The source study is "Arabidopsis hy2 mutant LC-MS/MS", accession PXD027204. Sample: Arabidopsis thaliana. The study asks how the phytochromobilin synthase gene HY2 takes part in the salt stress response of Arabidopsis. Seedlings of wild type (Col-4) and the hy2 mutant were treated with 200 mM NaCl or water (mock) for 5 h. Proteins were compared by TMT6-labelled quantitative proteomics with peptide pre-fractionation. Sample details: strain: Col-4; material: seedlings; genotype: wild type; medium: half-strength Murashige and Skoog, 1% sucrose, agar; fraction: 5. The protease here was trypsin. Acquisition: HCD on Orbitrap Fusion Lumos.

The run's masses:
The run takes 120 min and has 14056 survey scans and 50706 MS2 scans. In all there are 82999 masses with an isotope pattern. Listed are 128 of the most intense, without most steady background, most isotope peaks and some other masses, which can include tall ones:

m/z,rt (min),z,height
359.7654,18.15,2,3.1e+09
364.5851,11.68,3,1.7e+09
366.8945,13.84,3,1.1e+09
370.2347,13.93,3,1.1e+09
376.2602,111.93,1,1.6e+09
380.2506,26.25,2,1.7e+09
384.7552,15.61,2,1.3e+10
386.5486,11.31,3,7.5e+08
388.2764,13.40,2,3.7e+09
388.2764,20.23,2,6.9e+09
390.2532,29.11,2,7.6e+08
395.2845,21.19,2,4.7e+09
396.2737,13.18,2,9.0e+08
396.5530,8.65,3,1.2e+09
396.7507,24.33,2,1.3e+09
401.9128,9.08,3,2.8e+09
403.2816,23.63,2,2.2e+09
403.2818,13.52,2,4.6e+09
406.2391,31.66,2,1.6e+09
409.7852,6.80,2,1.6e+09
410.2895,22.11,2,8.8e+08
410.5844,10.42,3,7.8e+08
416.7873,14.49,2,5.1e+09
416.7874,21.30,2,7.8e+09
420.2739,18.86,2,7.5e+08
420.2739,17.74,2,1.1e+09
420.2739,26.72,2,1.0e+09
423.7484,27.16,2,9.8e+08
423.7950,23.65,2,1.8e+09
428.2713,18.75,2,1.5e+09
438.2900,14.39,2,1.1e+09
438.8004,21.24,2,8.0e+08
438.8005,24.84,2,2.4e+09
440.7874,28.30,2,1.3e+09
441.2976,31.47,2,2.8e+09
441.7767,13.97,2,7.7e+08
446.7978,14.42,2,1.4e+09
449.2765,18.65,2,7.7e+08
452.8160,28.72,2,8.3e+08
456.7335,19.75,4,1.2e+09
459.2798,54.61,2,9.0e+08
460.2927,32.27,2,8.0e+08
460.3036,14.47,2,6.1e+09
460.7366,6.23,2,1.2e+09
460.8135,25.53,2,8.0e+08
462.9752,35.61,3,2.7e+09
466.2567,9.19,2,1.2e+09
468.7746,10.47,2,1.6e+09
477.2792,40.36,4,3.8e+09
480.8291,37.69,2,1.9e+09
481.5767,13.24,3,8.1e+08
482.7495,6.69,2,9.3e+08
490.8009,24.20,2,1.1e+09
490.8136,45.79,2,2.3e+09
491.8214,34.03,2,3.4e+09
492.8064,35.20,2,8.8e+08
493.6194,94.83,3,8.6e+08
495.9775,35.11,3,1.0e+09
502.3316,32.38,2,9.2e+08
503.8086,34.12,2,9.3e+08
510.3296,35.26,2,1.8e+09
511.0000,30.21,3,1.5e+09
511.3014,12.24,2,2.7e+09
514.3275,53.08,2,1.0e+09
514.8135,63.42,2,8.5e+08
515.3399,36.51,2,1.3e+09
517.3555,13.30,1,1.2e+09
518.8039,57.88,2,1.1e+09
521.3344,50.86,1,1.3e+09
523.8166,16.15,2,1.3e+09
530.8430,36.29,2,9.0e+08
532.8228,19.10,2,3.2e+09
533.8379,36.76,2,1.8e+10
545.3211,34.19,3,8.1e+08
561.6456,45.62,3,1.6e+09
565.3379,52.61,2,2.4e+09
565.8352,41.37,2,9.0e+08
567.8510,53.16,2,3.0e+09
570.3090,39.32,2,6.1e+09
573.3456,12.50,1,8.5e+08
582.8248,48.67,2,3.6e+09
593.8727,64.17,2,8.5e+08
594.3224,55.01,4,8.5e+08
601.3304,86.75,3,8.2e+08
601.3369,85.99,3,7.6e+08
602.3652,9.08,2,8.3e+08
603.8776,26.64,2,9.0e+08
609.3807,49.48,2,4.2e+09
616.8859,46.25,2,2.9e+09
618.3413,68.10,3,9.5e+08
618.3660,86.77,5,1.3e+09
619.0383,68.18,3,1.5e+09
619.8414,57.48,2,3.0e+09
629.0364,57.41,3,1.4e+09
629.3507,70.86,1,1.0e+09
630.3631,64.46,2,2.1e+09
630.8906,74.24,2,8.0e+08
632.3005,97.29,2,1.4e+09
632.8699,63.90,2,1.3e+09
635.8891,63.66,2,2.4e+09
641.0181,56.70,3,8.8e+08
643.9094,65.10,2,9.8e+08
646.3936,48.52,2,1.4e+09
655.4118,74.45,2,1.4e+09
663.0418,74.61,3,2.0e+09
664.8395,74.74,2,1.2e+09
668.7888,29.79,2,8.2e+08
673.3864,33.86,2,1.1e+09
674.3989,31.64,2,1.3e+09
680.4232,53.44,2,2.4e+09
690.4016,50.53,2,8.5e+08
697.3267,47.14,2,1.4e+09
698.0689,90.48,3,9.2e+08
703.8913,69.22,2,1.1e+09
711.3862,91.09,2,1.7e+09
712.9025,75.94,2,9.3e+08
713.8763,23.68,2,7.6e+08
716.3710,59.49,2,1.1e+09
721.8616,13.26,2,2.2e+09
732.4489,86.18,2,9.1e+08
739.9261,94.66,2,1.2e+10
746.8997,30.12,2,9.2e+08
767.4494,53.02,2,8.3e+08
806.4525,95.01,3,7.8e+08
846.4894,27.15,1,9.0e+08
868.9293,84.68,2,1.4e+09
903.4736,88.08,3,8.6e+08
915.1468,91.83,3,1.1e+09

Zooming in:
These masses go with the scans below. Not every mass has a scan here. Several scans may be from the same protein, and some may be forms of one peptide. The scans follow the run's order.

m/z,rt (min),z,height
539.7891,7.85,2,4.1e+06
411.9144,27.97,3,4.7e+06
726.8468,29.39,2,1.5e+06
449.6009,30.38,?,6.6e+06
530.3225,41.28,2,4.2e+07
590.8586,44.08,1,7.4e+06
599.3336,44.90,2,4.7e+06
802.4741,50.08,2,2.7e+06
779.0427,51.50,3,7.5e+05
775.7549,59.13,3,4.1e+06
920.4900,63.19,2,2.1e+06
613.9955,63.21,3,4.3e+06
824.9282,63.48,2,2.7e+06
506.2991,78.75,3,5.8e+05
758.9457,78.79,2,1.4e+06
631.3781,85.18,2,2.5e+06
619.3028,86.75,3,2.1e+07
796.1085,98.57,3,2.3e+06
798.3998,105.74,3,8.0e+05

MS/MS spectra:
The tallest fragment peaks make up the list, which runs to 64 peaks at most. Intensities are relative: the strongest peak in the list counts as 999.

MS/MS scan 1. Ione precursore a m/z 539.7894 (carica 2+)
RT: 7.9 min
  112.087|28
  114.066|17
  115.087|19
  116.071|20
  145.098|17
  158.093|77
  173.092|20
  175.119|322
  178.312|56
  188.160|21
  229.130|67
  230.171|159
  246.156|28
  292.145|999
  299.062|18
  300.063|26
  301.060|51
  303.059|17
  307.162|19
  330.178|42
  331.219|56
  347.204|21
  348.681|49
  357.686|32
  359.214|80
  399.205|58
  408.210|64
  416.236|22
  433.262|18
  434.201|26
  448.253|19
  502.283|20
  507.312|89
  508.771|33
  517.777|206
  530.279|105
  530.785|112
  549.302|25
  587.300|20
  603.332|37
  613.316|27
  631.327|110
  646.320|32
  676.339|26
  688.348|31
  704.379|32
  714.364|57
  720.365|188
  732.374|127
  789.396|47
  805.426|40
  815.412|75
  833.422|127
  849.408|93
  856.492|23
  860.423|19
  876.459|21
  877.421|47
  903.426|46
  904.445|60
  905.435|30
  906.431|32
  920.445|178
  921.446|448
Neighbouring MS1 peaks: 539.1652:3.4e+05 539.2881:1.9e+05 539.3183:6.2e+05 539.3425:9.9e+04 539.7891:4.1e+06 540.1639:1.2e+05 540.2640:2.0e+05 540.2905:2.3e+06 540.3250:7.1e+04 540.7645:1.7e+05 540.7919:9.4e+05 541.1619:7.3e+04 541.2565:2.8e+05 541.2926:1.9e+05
Putative peptide: [+229.1629]-EGNTTTAR (firm)
Protein: Protein high chlorophyll fluorescent 107 (HCF107, Q8RWG2)
Annotation: 175.119 is y1, 720.365 is y7, 230.171 is whole tag, 732.374 is b5, 833.422 is b6, 530.785 is parent-H2O(2+), 631.327 is b4, 530.279 is b3, 359.214 is b1, 158.093 is y1-NH3, 815.412 is b6-H2O, 229.130 is y2-NH3, 714.364 is b5-H2O, 331.219 is a1, 330.178 is y3-NH3, 805.426 is a6, 603.332 is a4, 646.320 is y6-NH3, 704.379 is a5, 112.087 is immonium R-NH3, 246.156 is y2, 613.316 is b4-H2O, 549.302 is y5, 416.236 is b2, 347.204 is y3, 502.283 is a3, 448.253 is y4

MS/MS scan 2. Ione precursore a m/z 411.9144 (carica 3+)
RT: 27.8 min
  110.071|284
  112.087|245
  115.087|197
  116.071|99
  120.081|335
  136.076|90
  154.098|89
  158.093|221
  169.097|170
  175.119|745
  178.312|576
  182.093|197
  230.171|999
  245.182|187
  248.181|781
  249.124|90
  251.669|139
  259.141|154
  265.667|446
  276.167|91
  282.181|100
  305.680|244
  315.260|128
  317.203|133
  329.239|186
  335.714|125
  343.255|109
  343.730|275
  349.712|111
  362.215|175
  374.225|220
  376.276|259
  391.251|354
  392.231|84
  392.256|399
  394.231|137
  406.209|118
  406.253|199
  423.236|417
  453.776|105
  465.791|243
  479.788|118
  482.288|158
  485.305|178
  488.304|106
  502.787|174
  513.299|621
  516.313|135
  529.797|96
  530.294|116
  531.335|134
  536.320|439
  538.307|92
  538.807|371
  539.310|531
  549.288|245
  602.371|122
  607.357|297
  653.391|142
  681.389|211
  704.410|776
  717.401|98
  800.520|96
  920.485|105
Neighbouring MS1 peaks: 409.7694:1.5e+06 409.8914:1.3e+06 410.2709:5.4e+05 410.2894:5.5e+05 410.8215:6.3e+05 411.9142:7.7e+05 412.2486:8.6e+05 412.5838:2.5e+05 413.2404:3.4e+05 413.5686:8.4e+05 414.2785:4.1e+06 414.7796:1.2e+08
Putative peptide: [+229.1629]-SGRPAIFTR (firm)
Protein: At5g57040 (GLXI-LIKE, Q9LTR8)
Annotation: 230.171 is whole tag, 704.410 is y6, 175.119 is y1, 513.299 is b3-NH3, 265.667 is b3(2+), 536.320 is y4, 423.236 is y3, 120.081 is immonium F, 607.357 is y5, 112.087 is immonium R-NH3, 305.680 is b4-NH3(2+), 158.093 is y1-NH3, 374.225 is b2, 681.389 is b5-NH3, 406.253 is b6(2+), 259.141 is y2-NH3, 317.203 is b1, 479.788 is b7(2+), 406.209 is y3-NH3, 530.294 is int PAIFT, 349.712 is b5(2+), 282.181 is int PAI, 276.167 is y2

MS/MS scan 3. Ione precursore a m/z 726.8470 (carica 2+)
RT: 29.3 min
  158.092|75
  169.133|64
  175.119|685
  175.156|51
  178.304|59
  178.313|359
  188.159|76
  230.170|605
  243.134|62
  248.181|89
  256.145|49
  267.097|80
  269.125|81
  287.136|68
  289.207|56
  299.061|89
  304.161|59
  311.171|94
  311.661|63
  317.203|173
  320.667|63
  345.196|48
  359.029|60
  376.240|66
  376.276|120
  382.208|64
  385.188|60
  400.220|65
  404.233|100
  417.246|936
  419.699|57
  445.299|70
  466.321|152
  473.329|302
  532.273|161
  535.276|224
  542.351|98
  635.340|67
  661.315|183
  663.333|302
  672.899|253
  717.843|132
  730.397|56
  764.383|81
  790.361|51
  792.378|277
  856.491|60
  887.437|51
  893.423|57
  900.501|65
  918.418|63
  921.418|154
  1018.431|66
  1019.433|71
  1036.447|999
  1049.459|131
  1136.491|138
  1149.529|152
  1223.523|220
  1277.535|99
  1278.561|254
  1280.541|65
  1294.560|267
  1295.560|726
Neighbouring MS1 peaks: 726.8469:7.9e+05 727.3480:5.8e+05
Putative peptide: [+229.1629]-SSMQEEDLER (firm)
Protein: Small ribosomal subunit protein uS4m (RPS4, Q31708)
Annotation: 1036.447 is b7, 417.246 is y3, 175.119 is y1, 230.170 is whole tag, 663.333 is b4, 792.378 is b5, 535.276 is b3, 661.315 is y5, 317.203 is b1, 532.273 is y4, 921.418 is b6, 1149.529 is b8, 1136.491 is y9, 717.843 is parent-H2O(2+), 1049.459 is y8, 404.233 is b2, 764.383 is a5, 158.092 is y1-NH3, 1019.433 is b7-H2O M+1, 287.136 is y2-NH3, 635.340 is a4, 376.240 is a2, 1018.431 is b7-H2O, 400.220 is y3-NH3, 918.418 is y7, 243.134 is int LE, 304.161 is y2, 893.423 is a6, 289.207 is a1, 790.361 is y6

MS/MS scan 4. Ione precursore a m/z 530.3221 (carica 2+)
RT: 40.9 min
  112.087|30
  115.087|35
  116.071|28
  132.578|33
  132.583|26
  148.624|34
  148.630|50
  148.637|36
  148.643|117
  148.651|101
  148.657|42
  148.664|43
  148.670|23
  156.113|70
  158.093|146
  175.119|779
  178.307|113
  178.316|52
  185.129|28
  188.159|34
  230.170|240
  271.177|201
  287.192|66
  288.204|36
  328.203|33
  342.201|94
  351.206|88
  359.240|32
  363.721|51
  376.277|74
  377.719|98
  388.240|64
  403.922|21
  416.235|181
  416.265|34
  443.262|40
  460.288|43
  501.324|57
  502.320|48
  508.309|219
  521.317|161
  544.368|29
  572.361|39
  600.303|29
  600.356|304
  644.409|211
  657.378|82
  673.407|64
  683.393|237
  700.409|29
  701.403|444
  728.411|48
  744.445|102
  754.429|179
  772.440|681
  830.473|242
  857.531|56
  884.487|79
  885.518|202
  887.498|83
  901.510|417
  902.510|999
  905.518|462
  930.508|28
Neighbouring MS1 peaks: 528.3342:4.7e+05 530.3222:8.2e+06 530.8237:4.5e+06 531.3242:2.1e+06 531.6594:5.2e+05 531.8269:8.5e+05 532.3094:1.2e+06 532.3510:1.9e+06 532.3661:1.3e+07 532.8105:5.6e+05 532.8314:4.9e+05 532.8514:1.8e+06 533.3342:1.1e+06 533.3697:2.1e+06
Putative peptide: [+229.1629]-GELATALR (firm)
Protein: Proteasome subunit beta type-2-B (PBD2, O24633) (or a close relative)
Annotation: 175.119 is y1, 772.440 is b6, 701.403 is b5, 600.356 is b4, 230.170 is whole tag, 683.393 is b5-H2O, 644.409 is y6, 885.518 is b7, 271.177 is y2-NH3, 416.235 is b2, 754.429 is b6-H2O, 521.317 is parent-H2O(2+), 158.093 is y1-NH3, 744.445 is a6, 287.192 is b1, 388.240 is a2, 673.407 is a5, 501.324 is a3, 857.531 is a7, 460.288 is y4, 443.262 is y4-NH3, 572.361 is a4, 288.204 is y2, 359.240 is y3, 112.087 is immonium R-NH3, 185.129 is int LA

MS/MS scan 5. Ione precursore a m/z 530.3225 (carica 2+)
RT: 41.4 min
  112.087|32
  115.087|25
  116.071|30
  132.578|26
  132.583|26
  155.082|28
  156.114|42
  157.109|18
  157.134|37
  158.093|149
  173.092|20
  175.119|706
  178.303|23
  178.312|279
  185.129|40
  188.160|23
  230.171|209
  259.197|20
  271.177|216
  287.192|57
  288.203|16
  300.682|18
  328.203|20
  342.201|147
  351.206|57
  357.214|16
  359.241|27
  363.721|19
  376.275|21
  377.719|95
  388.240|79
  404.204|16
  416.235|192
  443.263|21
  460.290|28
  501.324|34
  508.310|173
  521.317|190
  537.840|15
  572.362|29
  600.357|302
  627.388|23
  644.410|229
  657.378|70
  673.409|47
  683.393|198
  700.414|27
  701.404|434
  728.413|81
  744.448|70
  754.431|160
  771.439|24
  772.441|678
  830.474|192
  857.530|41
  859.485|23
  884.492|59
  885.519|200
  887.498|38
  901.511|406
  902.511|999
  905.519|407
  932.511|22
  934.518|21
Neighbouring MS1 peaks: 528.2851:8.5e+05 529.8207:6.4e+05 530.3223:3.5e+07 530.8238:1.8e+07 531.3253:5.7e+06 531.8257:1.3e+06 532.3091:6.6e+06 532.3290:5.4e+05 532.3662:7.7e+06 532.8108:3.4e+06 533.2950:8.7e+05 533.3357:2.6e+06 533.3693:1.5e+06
The same precursor as scan 4. Shared peaks include that scan's b5, b6, b7, y1, y2, y3, y4 and y6.
Putative peptide: [+229.1629]-GELATALR (firm)
Protein: Proteasome subunit beta type-2-B (PBD2, O24633) (or a close relative)
Annotation: 175.119 is y1, 772.441 is b6, 701.404 is b5, 600.357 is b4, 644.410 is y6, 271.177 is y2-NH3, 230.171 is whole tag, 885.519 is b7, 683.393 is b5-H2O, 416.235 is b2, 521.317 is parent-H2O(2+), 754.431 is b6-H2O, 158.093 is y1-NH3, 388.240 is a2, 744.448 is a6, 287.192 is b1, 673.409 is a5, 857.530 is a7, 185.129 is int LA, 157.134 is int LA-CO, 501.324 is a3, 112.087 is immonium R-NH3, 572.362 is a4, 460.290 is y4, 155.082 is int AT-H2O, 359.241 is y3, 627.388 is y6-NH3, 443.263 is y4-NH3, 173.092 is int AT, 259.197 is a1, 157.109 is y1-H2O, 357.214 is int LATA, 288.203 is y2

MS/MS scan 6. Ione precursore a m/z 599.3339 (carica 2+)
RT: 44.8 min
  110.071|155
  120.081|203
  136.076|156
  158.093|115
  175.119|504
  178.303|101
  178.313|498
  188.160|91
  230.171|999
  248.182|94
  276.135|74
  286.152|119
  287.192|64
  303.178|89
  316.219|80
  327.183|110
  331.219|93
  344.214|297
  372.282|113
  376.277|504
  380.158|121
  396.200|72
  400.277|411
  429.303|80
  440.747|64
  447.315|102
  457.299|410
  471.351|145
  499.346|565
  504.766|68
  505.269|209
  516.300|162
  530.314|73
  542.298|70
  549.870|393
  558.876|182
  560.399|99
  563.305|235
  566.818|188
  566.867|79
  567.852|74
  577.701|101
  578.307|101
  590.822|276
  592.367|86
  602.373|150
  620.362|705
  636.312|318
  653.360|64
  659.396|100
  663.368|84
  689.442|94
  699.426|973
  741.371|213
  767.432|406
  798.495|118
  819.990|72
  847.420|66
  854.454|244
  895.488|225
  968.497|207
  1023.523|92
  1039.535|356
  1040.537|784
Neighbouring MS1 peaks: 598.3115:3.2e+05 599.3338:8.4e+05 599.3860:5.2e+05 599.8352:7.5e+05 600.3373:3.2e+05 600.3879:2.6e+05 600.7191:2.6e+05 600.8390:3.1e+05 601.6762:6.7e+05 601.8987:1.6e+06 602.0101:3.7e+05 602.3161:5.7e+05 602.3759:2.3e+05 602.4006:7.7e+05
Putative peptide: [+229.1629]-NLYFQQR (firm)
Protein: Protein high chlorophyll fluorescent 107 (HCF107, Q8RWG2)
Annotation: 230.171 is whole tag, 620.362 is b3, 175.119 is y1, 457.299 is b2, 767.432 is b4, 344.214 is b1, 590.822 is parent-NH3(2+), 854.454 is y6, 895.488 is b5, 741.371 is y5, 120.081 is immonium F, 136.076 is immonium Y, 286.152 is y2-NH3, 158.093 is y1-NH3, 578.307 is y4, 303.178 is y2, 592.367 is a3, 429.303 is a2, 316.219 is a1

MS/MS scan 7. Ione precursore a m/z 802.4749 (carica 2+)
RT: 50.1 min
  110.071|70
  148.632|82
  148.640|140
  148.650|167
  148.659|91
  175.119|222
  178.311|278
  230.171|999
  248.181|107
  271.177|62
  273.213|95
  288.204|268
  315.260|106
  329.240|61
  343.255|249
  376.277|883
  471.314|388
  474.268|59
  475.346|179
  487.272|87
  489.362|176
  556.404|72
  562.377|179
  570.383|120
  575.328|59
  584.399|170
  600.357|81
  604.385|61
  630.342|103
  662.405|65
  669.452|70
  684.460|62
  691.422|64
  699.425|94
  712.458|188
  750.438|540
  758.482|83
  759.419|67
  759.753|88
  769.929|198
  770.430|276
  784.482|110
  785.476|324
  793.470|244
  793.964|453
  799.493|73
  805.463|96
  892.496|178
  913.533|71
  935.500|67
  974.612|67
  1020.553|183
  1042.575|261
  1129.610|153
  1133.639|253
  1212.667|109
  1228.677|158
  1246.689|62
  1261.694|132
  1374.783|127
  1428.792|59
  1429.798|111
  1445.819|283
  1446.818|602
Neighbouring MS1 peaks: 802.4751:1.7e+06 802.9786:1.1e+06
Putative peptide: [+229.1629]-LQLQSNSEVK[+229.1629] (firm)
Protein: Protein NTM1-like 9 (NTL9, F4JN35)
Annotation: 230.171 is whole tag, 376.277 is y1, 793.964 is parent-NH3(2+), 471.314 is b2, 1133.639 is y8, 343.255 is b1, 793.470 is parent-H2O(2+), 712.458 is b4, 1020.553 is y7, 475.346 is y2, 892.496 is y6, 584.399 is b3, 1228.677 is b9, 1129.610 is b8, 1261.694 is y9, 315.260 is a1, 805.463 is y5, 799.493 is b5, 556.404 is a3, 913.533 is b6, 691.422 is y4, 684.460 is a4, 604.385 is y3

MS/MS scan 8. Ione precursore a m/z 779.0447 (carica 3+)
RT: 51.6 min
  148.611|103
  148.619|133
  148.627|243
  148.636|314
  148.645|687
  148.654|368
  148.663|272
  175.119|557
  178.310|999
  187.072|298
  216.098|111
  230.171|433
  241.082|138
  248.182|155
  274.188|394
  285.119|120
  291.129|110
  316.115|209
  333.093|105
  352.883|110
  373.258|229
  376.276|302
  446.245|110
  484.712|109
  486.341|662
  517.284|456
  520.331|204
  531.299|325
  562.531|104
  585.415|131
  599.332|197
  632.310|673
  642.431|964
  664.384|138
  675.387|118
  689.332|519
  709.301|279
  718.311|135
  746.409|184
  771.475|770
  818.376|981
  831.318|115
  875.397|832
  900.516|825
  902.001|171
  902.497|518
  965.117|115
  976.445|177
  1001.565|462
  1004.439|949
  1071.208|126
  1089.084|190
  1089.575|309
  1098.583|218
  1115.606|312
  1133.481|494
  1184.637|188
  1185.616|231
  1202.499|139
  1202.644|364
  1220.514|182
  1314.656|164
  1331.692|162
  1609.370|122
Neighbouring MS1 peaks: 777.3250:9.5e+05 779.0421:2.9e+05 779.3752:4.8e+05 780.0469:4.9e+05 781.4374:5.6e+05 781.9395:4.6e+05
Putative peptide: [+229.1629]-ESAN[+0.9840]GEGEESNTEEGVLVVR (firm)
Protein: Protein high chlorophyll fluorescent 107 (HCF107, Q8RWG2)
Annotation: 818.376 is b6, 642.431 is y6, 1004.439 is b8, 875.397 is b7, 900.516 is y8, 771.475 is y7, 632.310 is b4, 486.341 is y4, 175.119 is y1, 689.332 is b5, 1133.481 is b9, 1001.565 is y9, 517.284 is b3, 230.171 is whole tag, 274.188 is y2, 1202.644 is y11, 1115.606 is y10, 187.072 is int AN[+0.9840], 1185.616 is y11-NH3, 373.258 is y3, 1098.583 is y10-NH3, 316.115 is int EGE, 1184.637 is y11-H2O, 1220.514 is b10, 976.445 is a8, 1314.656 is y12-NH3, 1331.692 is y12, 1202.499 is b10-H2O, 585.415 is y5, 216.098 is int NT, 446.245 is b2

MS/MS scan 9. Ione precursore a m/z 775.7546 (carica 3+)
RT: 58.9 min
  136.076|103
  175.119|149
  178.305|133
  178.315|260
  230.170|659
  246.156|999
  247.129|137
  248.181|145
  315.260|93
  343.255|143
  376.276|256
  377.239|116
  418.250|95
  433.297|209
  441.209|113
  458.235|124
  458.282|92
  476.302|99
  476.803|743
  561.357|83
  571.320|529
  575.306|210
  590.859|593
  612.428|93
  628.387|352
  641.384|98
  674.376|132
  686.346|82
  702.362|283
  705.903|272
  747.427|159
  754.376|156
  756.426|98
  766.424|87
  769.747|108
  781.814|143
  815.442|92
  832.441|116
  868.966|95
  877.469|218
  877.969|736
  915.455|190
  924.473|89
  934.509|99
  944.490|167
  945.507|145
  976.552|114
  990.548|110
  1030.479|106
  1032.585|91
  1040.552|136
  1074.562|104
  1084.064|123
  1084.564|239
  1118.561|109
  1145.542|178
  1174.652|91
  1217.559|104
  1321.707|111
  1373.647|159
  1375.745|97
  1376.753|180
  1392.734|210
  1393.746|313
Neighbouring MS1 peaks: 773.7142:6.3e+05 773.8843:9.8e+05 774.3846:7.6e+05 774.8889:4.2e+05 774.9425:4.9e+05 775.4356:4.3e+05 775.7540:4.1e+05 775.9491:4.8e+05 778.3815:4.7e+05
Putative peptide: [+229.1629]-IK[+229.1629]HDIDTETQDIPDAR (firm)
Protein: Probable ATP synthase 24 kDa subunit, mitochondrial (At2g21870, Q9SJ12)
Annotation: 246.156 is y2, 476.803 is b4(2+), 877.969 is b11(2+), 230.170 is whole tag, 590.859 is b6(2+), 571.320 is y5, 705.903 is b8(2+), 915.455 is y8, 1145.542 is y10, 747.427 is b9-H2O(2+), 1373.647 is y12, 175.119 is y1, 343.255 is b1, 1040.552 is b14(2+), 458.235 is y4, 441.209 is y4-NH3, 769.747 is parent-H2O(3+), 934.509 is b12(2+), 641.384 is b7(2+), 756.426 is b9(2+), 868.966 is b11-H2O(2+), 315.260 is a1, 686.346 is y6

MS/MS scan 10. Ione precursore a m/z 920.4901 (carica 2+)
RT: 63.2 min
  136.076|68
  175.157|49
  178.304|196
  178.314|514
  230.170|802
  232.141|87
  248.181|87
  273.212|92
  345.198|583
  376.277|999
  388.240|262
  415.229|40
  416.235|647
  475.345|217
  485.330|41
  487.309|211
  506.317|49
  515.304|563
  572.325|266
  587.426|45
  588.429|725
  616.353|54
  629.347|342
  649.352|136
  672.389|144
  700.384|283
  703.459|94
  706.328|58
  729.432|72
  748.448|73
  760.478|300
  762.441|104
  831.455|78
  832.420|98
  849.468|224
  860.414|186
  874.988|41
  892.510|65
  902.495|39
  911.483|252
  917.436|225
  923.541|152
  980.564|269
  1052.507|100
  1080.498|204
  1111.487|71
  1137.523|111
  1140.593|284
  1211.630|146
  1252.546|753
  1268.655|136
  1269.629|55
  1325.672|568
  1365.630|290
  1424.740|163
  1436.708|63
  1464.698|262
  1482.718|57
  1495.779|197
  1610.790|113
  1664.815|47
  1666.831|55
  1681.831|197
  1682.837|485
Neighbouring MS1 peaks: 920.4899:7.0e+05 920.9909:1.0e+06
Putative peptide: [+229.1629]-DAVGGAC[+57.0215]GYGDLVK[+229.1629] (firm)
Protein: Expansin-A13 (EXPA13, Q9M9P0)
Annotation: 376.277 is y1, 230.170 is whole tag, 1252.546 is b11, 588.429 is y3, 416.235 is b2, 345.198 is b1, 1325.672 is y11, 515.304 is b3, 629.347 is b5, 760.478 is y5, 1365.630 is b12, 1140.593 is y8, 700.384 is b6, 980.564 is y7, 572.325 is b4, 388.240 is a2, 1464.698 is b13, 911.483 is parent-H2O(2+), 917.436 is b8, 475.345 is y2, 487.309 is a3, 1080.498 is b9, 1495.779 is y13, 860.414 is b7, 1424.740 is y12, 923.541 is y6, 1211.630 is y9, 672.389 is a6, 1268.655 is y10, 1137.523 is b10, 1052.507 is a9, 832.420 is a7, 703.459 is y4, 136.076 is immonium Y, 1436.708 is a13

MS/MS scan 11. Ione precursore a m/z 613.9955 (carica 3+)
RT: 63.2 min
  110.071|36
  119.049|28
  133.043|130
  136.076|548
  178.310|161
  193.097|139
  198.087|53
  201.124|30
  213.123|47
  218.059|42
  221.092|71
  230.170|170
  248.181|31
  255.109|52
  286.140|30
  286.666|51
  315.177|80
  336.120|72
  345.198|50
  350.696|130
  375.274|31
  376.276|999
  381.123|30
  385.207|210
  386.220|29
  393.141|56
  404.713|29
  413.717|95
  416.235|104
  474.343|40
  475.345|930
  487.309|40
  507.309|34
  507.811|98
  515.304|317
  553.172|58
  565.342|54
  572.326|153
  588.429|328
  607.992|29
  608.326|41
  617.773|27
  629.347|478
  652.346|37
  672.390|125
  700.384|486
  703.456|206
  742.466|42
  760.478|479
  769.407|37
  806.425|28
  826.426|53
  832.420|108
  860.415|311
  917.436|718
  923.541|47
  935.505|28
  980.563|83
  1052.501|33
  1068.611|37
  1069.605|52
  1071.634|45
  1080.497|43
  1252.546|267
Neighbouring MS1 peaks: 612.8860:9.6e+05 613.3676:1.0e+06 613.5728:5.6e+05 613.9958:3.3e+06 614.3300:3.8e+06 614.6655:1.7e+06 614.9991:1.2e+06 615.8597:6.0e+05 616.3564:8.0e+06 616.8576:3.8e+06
The same neutral mass as scan 10, in a different charge state and at about the same time. Recurring here: scan 10's b11, y1, y2, y3, y4, y5, y6 and y7.
Putative peptide: [+229.1629]-DAVGGAC[+57.0215]GYGDLVK[+229.1629] (firm)
Protein: Expansin-A13 (EXPA13, Q9M9P0)
Annotation: 376.276 is y1, 475.345 is y2, 917.436 is b8, 136.076 is immonium Y, 700.384 is b6, 760.478 is y5, 629.347 is b5, 588.429 is y3, 515.304 is b3, 860.415 is b7, 1252.546 is b11, 385.207 is int GDLV, 703.456 is y4, 230.170 is whole tag, 572.326 is b4, 193.097 is int GY-CO, 133.043 is immonium C(cam), 672.390 is a6, 832.420 is a7, 416.235 is b2, 980.563 is y7, 336.120 is int YGD, 221.092 is int GY, 393.141 is int GYGD, 345.198 is b1, 923.541 is y6, 1080.497 is b9, 218.059 is int C[+57.0215]G, 742.466 is y5-H2O, 608.326 is parent-H2O(3+) M+1, 487.309 is a3, 1052.501 is a9, 381.123 is int C[+57.0215]GY, 286.140 is int GDL, 607.992 is parent-H2O(3+)

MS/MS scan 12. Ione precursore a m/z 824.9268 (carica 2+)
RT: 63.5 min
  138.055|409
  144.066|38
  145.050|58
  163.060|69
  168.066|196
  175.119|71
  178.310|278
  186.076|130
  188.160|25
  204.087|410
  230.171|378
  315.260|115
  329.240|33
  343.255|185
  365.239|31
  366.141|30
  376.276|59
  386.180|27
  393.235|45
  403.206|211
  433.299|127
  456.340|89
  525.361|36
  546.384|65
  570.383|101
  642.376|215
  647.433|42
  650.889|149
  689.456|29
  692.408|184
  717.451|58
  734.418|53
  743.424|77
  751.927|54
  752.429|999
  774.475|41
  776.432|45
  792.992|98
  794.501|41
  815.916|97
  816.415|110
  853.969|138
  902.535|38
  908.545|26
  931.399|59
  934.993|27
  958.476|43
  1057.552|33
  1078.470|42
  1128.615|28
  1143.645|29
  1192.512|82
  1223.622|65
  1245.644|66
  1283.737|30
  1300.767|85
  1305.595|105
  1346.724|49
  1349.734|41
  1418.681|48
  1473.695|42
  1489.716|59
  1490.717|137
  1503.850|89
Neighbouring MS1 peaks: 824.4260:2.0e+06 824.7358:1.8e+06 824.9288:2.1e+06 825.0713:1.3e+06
Putative peptide: [+229.1629]-LLNFGQNNDNNR as its M+1 isotope (firm)
Protein: Protein high chlorophyll fluorescent 107 (HCF107, Q8RWG2)
Annotation: 230.171 is whole tag, 403.206 is y3, 343.255 is b1, 315.260 is a1, 816.415 is parent-NH3(2+) M+1, 1305.595 is y11, 570.383 is b3, 815.916 is parent-NH3(2+), 456.340 is b2, 1192.512 is y10, 175.119 is y1, 1245.644 is b9, 931.399 is y8, 717.451 is b4, 1078.470 is y9, 774.475 is b5, 902.535 is b6, 689.456 is a4, 386.180 is y3-NH3

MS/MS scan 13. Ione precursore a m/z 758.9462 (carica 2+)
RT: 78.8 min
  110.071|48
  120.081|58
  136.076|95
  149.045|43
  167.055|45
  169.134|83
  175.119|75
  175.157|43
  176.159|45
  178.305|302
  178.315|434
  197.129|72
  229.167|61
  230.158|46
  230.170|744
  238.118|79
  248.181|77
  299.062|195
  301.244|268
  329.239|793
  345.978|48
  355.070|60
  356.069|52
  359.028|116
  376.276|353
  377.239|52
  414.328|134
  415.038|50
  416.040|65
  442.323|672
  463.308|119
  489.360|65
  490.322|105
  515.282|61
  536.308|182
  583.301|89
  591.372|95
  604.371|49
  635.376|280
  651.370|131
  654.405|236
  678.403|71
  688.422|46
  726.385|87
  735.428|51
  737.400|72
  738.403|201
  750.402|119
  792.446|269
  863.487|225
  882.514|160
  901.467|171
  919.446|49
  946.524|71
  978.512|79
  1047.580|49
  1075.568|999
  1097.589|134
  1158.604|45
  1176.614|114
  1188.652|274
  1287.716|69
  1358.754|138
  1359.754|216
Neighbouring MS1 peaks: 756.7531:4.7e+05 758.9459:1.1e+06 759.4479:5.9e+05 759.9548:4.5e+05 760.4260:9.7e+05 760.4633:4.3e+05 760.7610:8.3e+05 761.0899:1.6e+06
Putative peptide: [+229.1629]-VIPDIDVC[+57.0215]K[+229.1629] (firm)
Protein: Protein NTM1-like 9 (NTL9, F4JN35)
Annotation: 1075.568 is y7, 329.239 is b1, 230.170 is whole tag, 442.323 is b2, 376.276 is y1, 635.376 is y3, 1188.652 is y8, 301.244 is a1, 654.405 is b4, 863.487 is y5, 536.308 is y2, 882.514 is b6, 414.328 is a2, 750.402 is y4, 978.512 is y6

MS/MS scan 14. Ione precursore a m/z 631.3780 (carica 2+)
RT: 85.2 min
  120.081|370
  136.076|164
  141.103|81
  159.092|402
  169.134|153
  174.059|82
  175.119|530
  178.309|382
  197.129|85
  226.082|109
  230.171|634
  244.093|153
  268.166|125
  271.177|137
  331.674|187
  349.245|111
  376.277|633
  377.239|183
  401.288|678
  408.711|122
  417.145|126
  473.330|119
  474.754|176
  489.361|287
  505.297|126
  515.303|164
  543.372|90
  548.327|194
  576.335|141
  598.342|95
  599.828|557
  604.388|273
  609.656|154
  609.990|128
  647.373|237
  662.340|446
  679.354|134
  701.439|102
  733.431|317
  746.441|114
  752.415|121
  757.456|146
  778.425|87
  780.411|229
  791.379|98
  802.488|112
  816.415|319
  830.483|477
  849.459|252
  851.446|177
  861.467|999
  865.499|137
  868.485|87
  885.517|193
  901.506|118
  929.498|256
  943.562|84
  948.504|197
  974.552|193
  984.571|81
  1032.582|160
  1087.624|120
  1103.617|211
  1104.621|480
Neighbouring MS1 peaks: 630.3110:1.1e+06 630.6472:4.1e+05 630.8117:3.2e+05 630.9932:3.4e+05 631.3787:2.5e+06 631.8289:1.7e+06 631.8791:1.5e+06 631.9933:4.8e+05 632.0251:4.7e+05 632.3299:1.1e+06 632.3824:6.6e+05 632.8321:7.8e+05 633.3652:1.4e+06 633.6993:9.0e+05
Putative peptide: [+229.1629]-FQAAVDILR (firm)
Protein: Probable ATP synthase 24 kDa subunit, mitochondrial (At2g21870, Q9SJ12)
Annotation: 861.467 is b6, 401.288 is y3, 230.171 is whole tag, 175.119 is y1, 120.081 is immonium F, 647.373 is b4, 885.517 is y8, 974.552 is b7, 377.239 is b1, 757.456 is y7, 576.335 is b3, 271.177 is y2-NH3, 505.297 is b2, 746.441 is b5, 349.245 is a1, 868.485 is y8-NH3

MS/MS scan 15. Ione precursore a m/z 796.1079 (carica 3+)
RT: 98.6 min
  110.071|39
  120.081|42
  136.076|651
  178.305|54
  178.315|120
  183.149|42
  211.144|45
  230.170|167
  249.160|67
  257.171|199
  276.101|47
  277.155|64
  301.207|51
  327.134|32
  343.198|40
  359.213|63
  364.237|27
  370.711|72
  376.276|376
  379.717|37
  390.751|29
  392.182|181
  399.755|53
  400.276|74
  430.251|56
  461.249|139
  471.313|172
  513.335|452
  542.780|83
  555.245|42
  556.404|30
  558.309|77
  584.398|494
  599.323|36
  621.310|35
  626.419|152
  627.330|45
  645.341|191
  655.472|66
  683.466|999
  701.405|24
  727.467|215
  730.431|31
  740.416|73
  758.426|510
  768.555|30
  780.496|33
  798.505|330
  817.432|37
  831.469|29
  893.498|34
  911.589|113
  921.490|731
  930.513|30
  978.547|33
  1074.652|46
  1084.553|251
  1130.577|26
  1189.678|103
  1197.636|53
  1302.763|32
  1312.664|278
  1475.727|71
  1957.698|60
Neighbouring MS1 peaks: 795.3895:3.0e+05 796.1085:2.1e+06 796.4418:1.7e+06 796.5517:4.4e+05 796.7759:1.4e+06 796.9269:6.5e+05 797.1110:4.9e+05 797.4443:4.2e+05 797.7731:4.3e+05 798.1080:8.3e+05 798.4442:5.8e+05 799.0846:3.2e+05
Putative peptide: [+229.1629]-EAGASLYYIDYIATLHK[+229.1629] (firm)
Protein: Proteasome subunit beta type-2-B (PBD2, O24633)
Annotation: 921.490 is b7, 136.076 is immonium Y, 758.426 is b6, 513.335 is y2, 376.276 is y1, 798.505 is y5, 1312.664 is b10, 1084.553 is b8, 727.467 is y4, 257.171 is y2(2+), 645.341 is b5, 392.182 is int YID, 230.170 is whole tag, 626.419 is y3, 911.589 is y6, 1189.678 is y8, 558.309 is b4, 740.416 is b6-H2O, 1475.727 is b11, 249.160 is int LY-CO, 277.155 is int LY, 359.213 is b1, 430.251 is b2, 1197.636 is b9, 399.755 is y5(2+), 1074.652 is y7, 627.330 is b5-H2O, 555.245 is int YYID, 110.071 is immonium H, 893.498 is a7, 780.496 is y5-H2O, 327.134 is int YY, 1302.763 is y9, 730.431 is a6, 390.751 is y5-H2O(2+), 364.237 is y4(2+)

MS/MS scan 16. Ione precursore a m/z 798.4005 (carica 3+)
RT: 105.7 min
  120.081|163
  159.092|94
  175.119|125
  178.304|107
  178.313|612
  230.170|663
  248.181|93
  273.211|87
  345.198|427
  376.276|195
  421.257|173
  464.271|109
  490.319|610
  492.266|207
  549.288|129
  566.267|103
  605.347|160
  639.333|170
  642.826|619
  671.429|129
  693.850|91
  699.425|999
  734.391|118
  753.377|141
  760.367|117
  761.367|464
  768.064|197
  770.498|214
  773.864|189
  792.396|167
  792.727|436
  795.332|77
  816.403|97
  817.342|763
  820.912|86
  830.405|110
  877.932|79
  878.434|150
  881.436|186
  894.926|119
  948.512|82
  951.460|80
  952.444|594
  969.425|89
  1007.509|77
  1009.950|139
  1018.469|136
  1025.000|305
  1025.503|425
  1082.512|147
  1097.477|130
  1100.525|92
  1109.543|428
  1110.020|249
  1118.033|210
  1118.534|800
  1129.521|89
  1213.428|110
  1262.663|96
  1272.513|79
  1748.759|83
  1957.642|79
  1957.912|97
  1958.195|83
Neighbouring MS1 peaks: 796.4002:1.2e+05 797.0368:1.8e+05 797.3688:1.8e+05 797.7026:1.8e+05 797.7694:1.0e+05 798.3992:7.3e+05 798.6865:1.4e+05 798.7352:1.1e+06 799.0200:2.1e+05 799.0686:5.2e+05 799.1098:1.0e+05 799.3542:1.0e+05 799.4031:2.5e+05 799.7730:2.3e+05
Putative peptide: no reliable match

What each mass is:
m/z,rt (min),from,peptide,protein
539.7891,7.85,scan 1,[+229.1629]-EGNTTTAR,HCF107
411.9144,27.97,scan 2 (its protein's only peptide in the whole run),[+229.1629]-SGRPAIFTR,GLXI-LIKE (rests on one peptide)
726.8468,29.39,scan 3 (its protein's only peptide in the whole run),[+229.1629]-SSMQEEDLER,RPS4 (rests on one peptide)
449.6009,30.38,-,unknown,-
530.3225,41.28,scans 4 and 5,[+229.1629]-GELATALR,PBD2 (or a close relative)
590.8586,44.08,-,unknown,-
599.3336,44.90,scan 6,[+229.1629]-NLYFQQR,HCF107
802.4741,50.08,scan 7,[+229.1629]-LQLQSNSEVK[+229.1629],NTL9
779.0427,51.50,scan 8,[+229.1629]-ESAN[+0.9840]GEGEESNTEEGVLVVR,HCF107
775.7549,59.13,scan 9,[+229.1629]-IK[+229.1629]HDIDTETQDIPDAR,At2g21870
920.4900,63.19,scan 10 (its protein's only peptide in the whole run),[+229.1629]-DAVGGAC[+57.0215]GYGDLVK[+229.1629],EXPA13 (rests on one peptide)
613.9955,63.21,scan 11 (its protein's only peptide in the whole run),[+229.1629]-DAVGGAC[+57.0215]GYGDLVK[+229.1629],EXPA13 (rests on one peptide)
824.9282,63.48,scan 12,[+229.1629]-LLNFGQNNDNNR as its M+1 isotope,HCF107
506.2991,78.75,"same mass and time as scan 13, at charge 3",[+229.1629]-VIPDIDVC[+57.0215]K[+229.1629],NTL9
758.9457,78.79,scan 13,[+229.1629]-VIPDIDVC[+57.0215]K[+229.1629],NTL9
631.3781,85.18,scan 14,[+229.1629]-FQAAVDILR,At2g21870
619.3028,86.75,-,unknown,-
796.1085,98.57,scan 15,[+229.1629]-EAGASLYYIDYIATLHK[+229.1629],PBD2
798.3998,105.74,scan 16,unknown,-

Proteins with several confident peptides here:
- Scans 1, 6, 8 and 12: 4 peptides of Protein high chlorophyll fluorescent 107 (HCF107, Q8RWG2). These scans cover residues 84-103, 454-461, 536-542 and 569-580 of its 652 residues.
- Scans 4, 5 and 15: 2 peptides of Proteasome subunit beta type-2-B (PBD2, O24633). These scans cover residues 86-93 and 109-125 of its 199 residues. 1 of the peptides could also come from a close relative.
- Scans 7 and 13: 2 peptides of Protein NTM1-like 9 (NTL9, F4JN35). These scans cover residues 40-48 and 410-419 of its 512 residues.
- Scans 9 and 14: 2 peptides of Probable ATP synthase 24 kDa subunit, mitochondrial (At2g21870, Q9SJ12). These scans cover residues 58-66 and 103-118 of its 240 residues.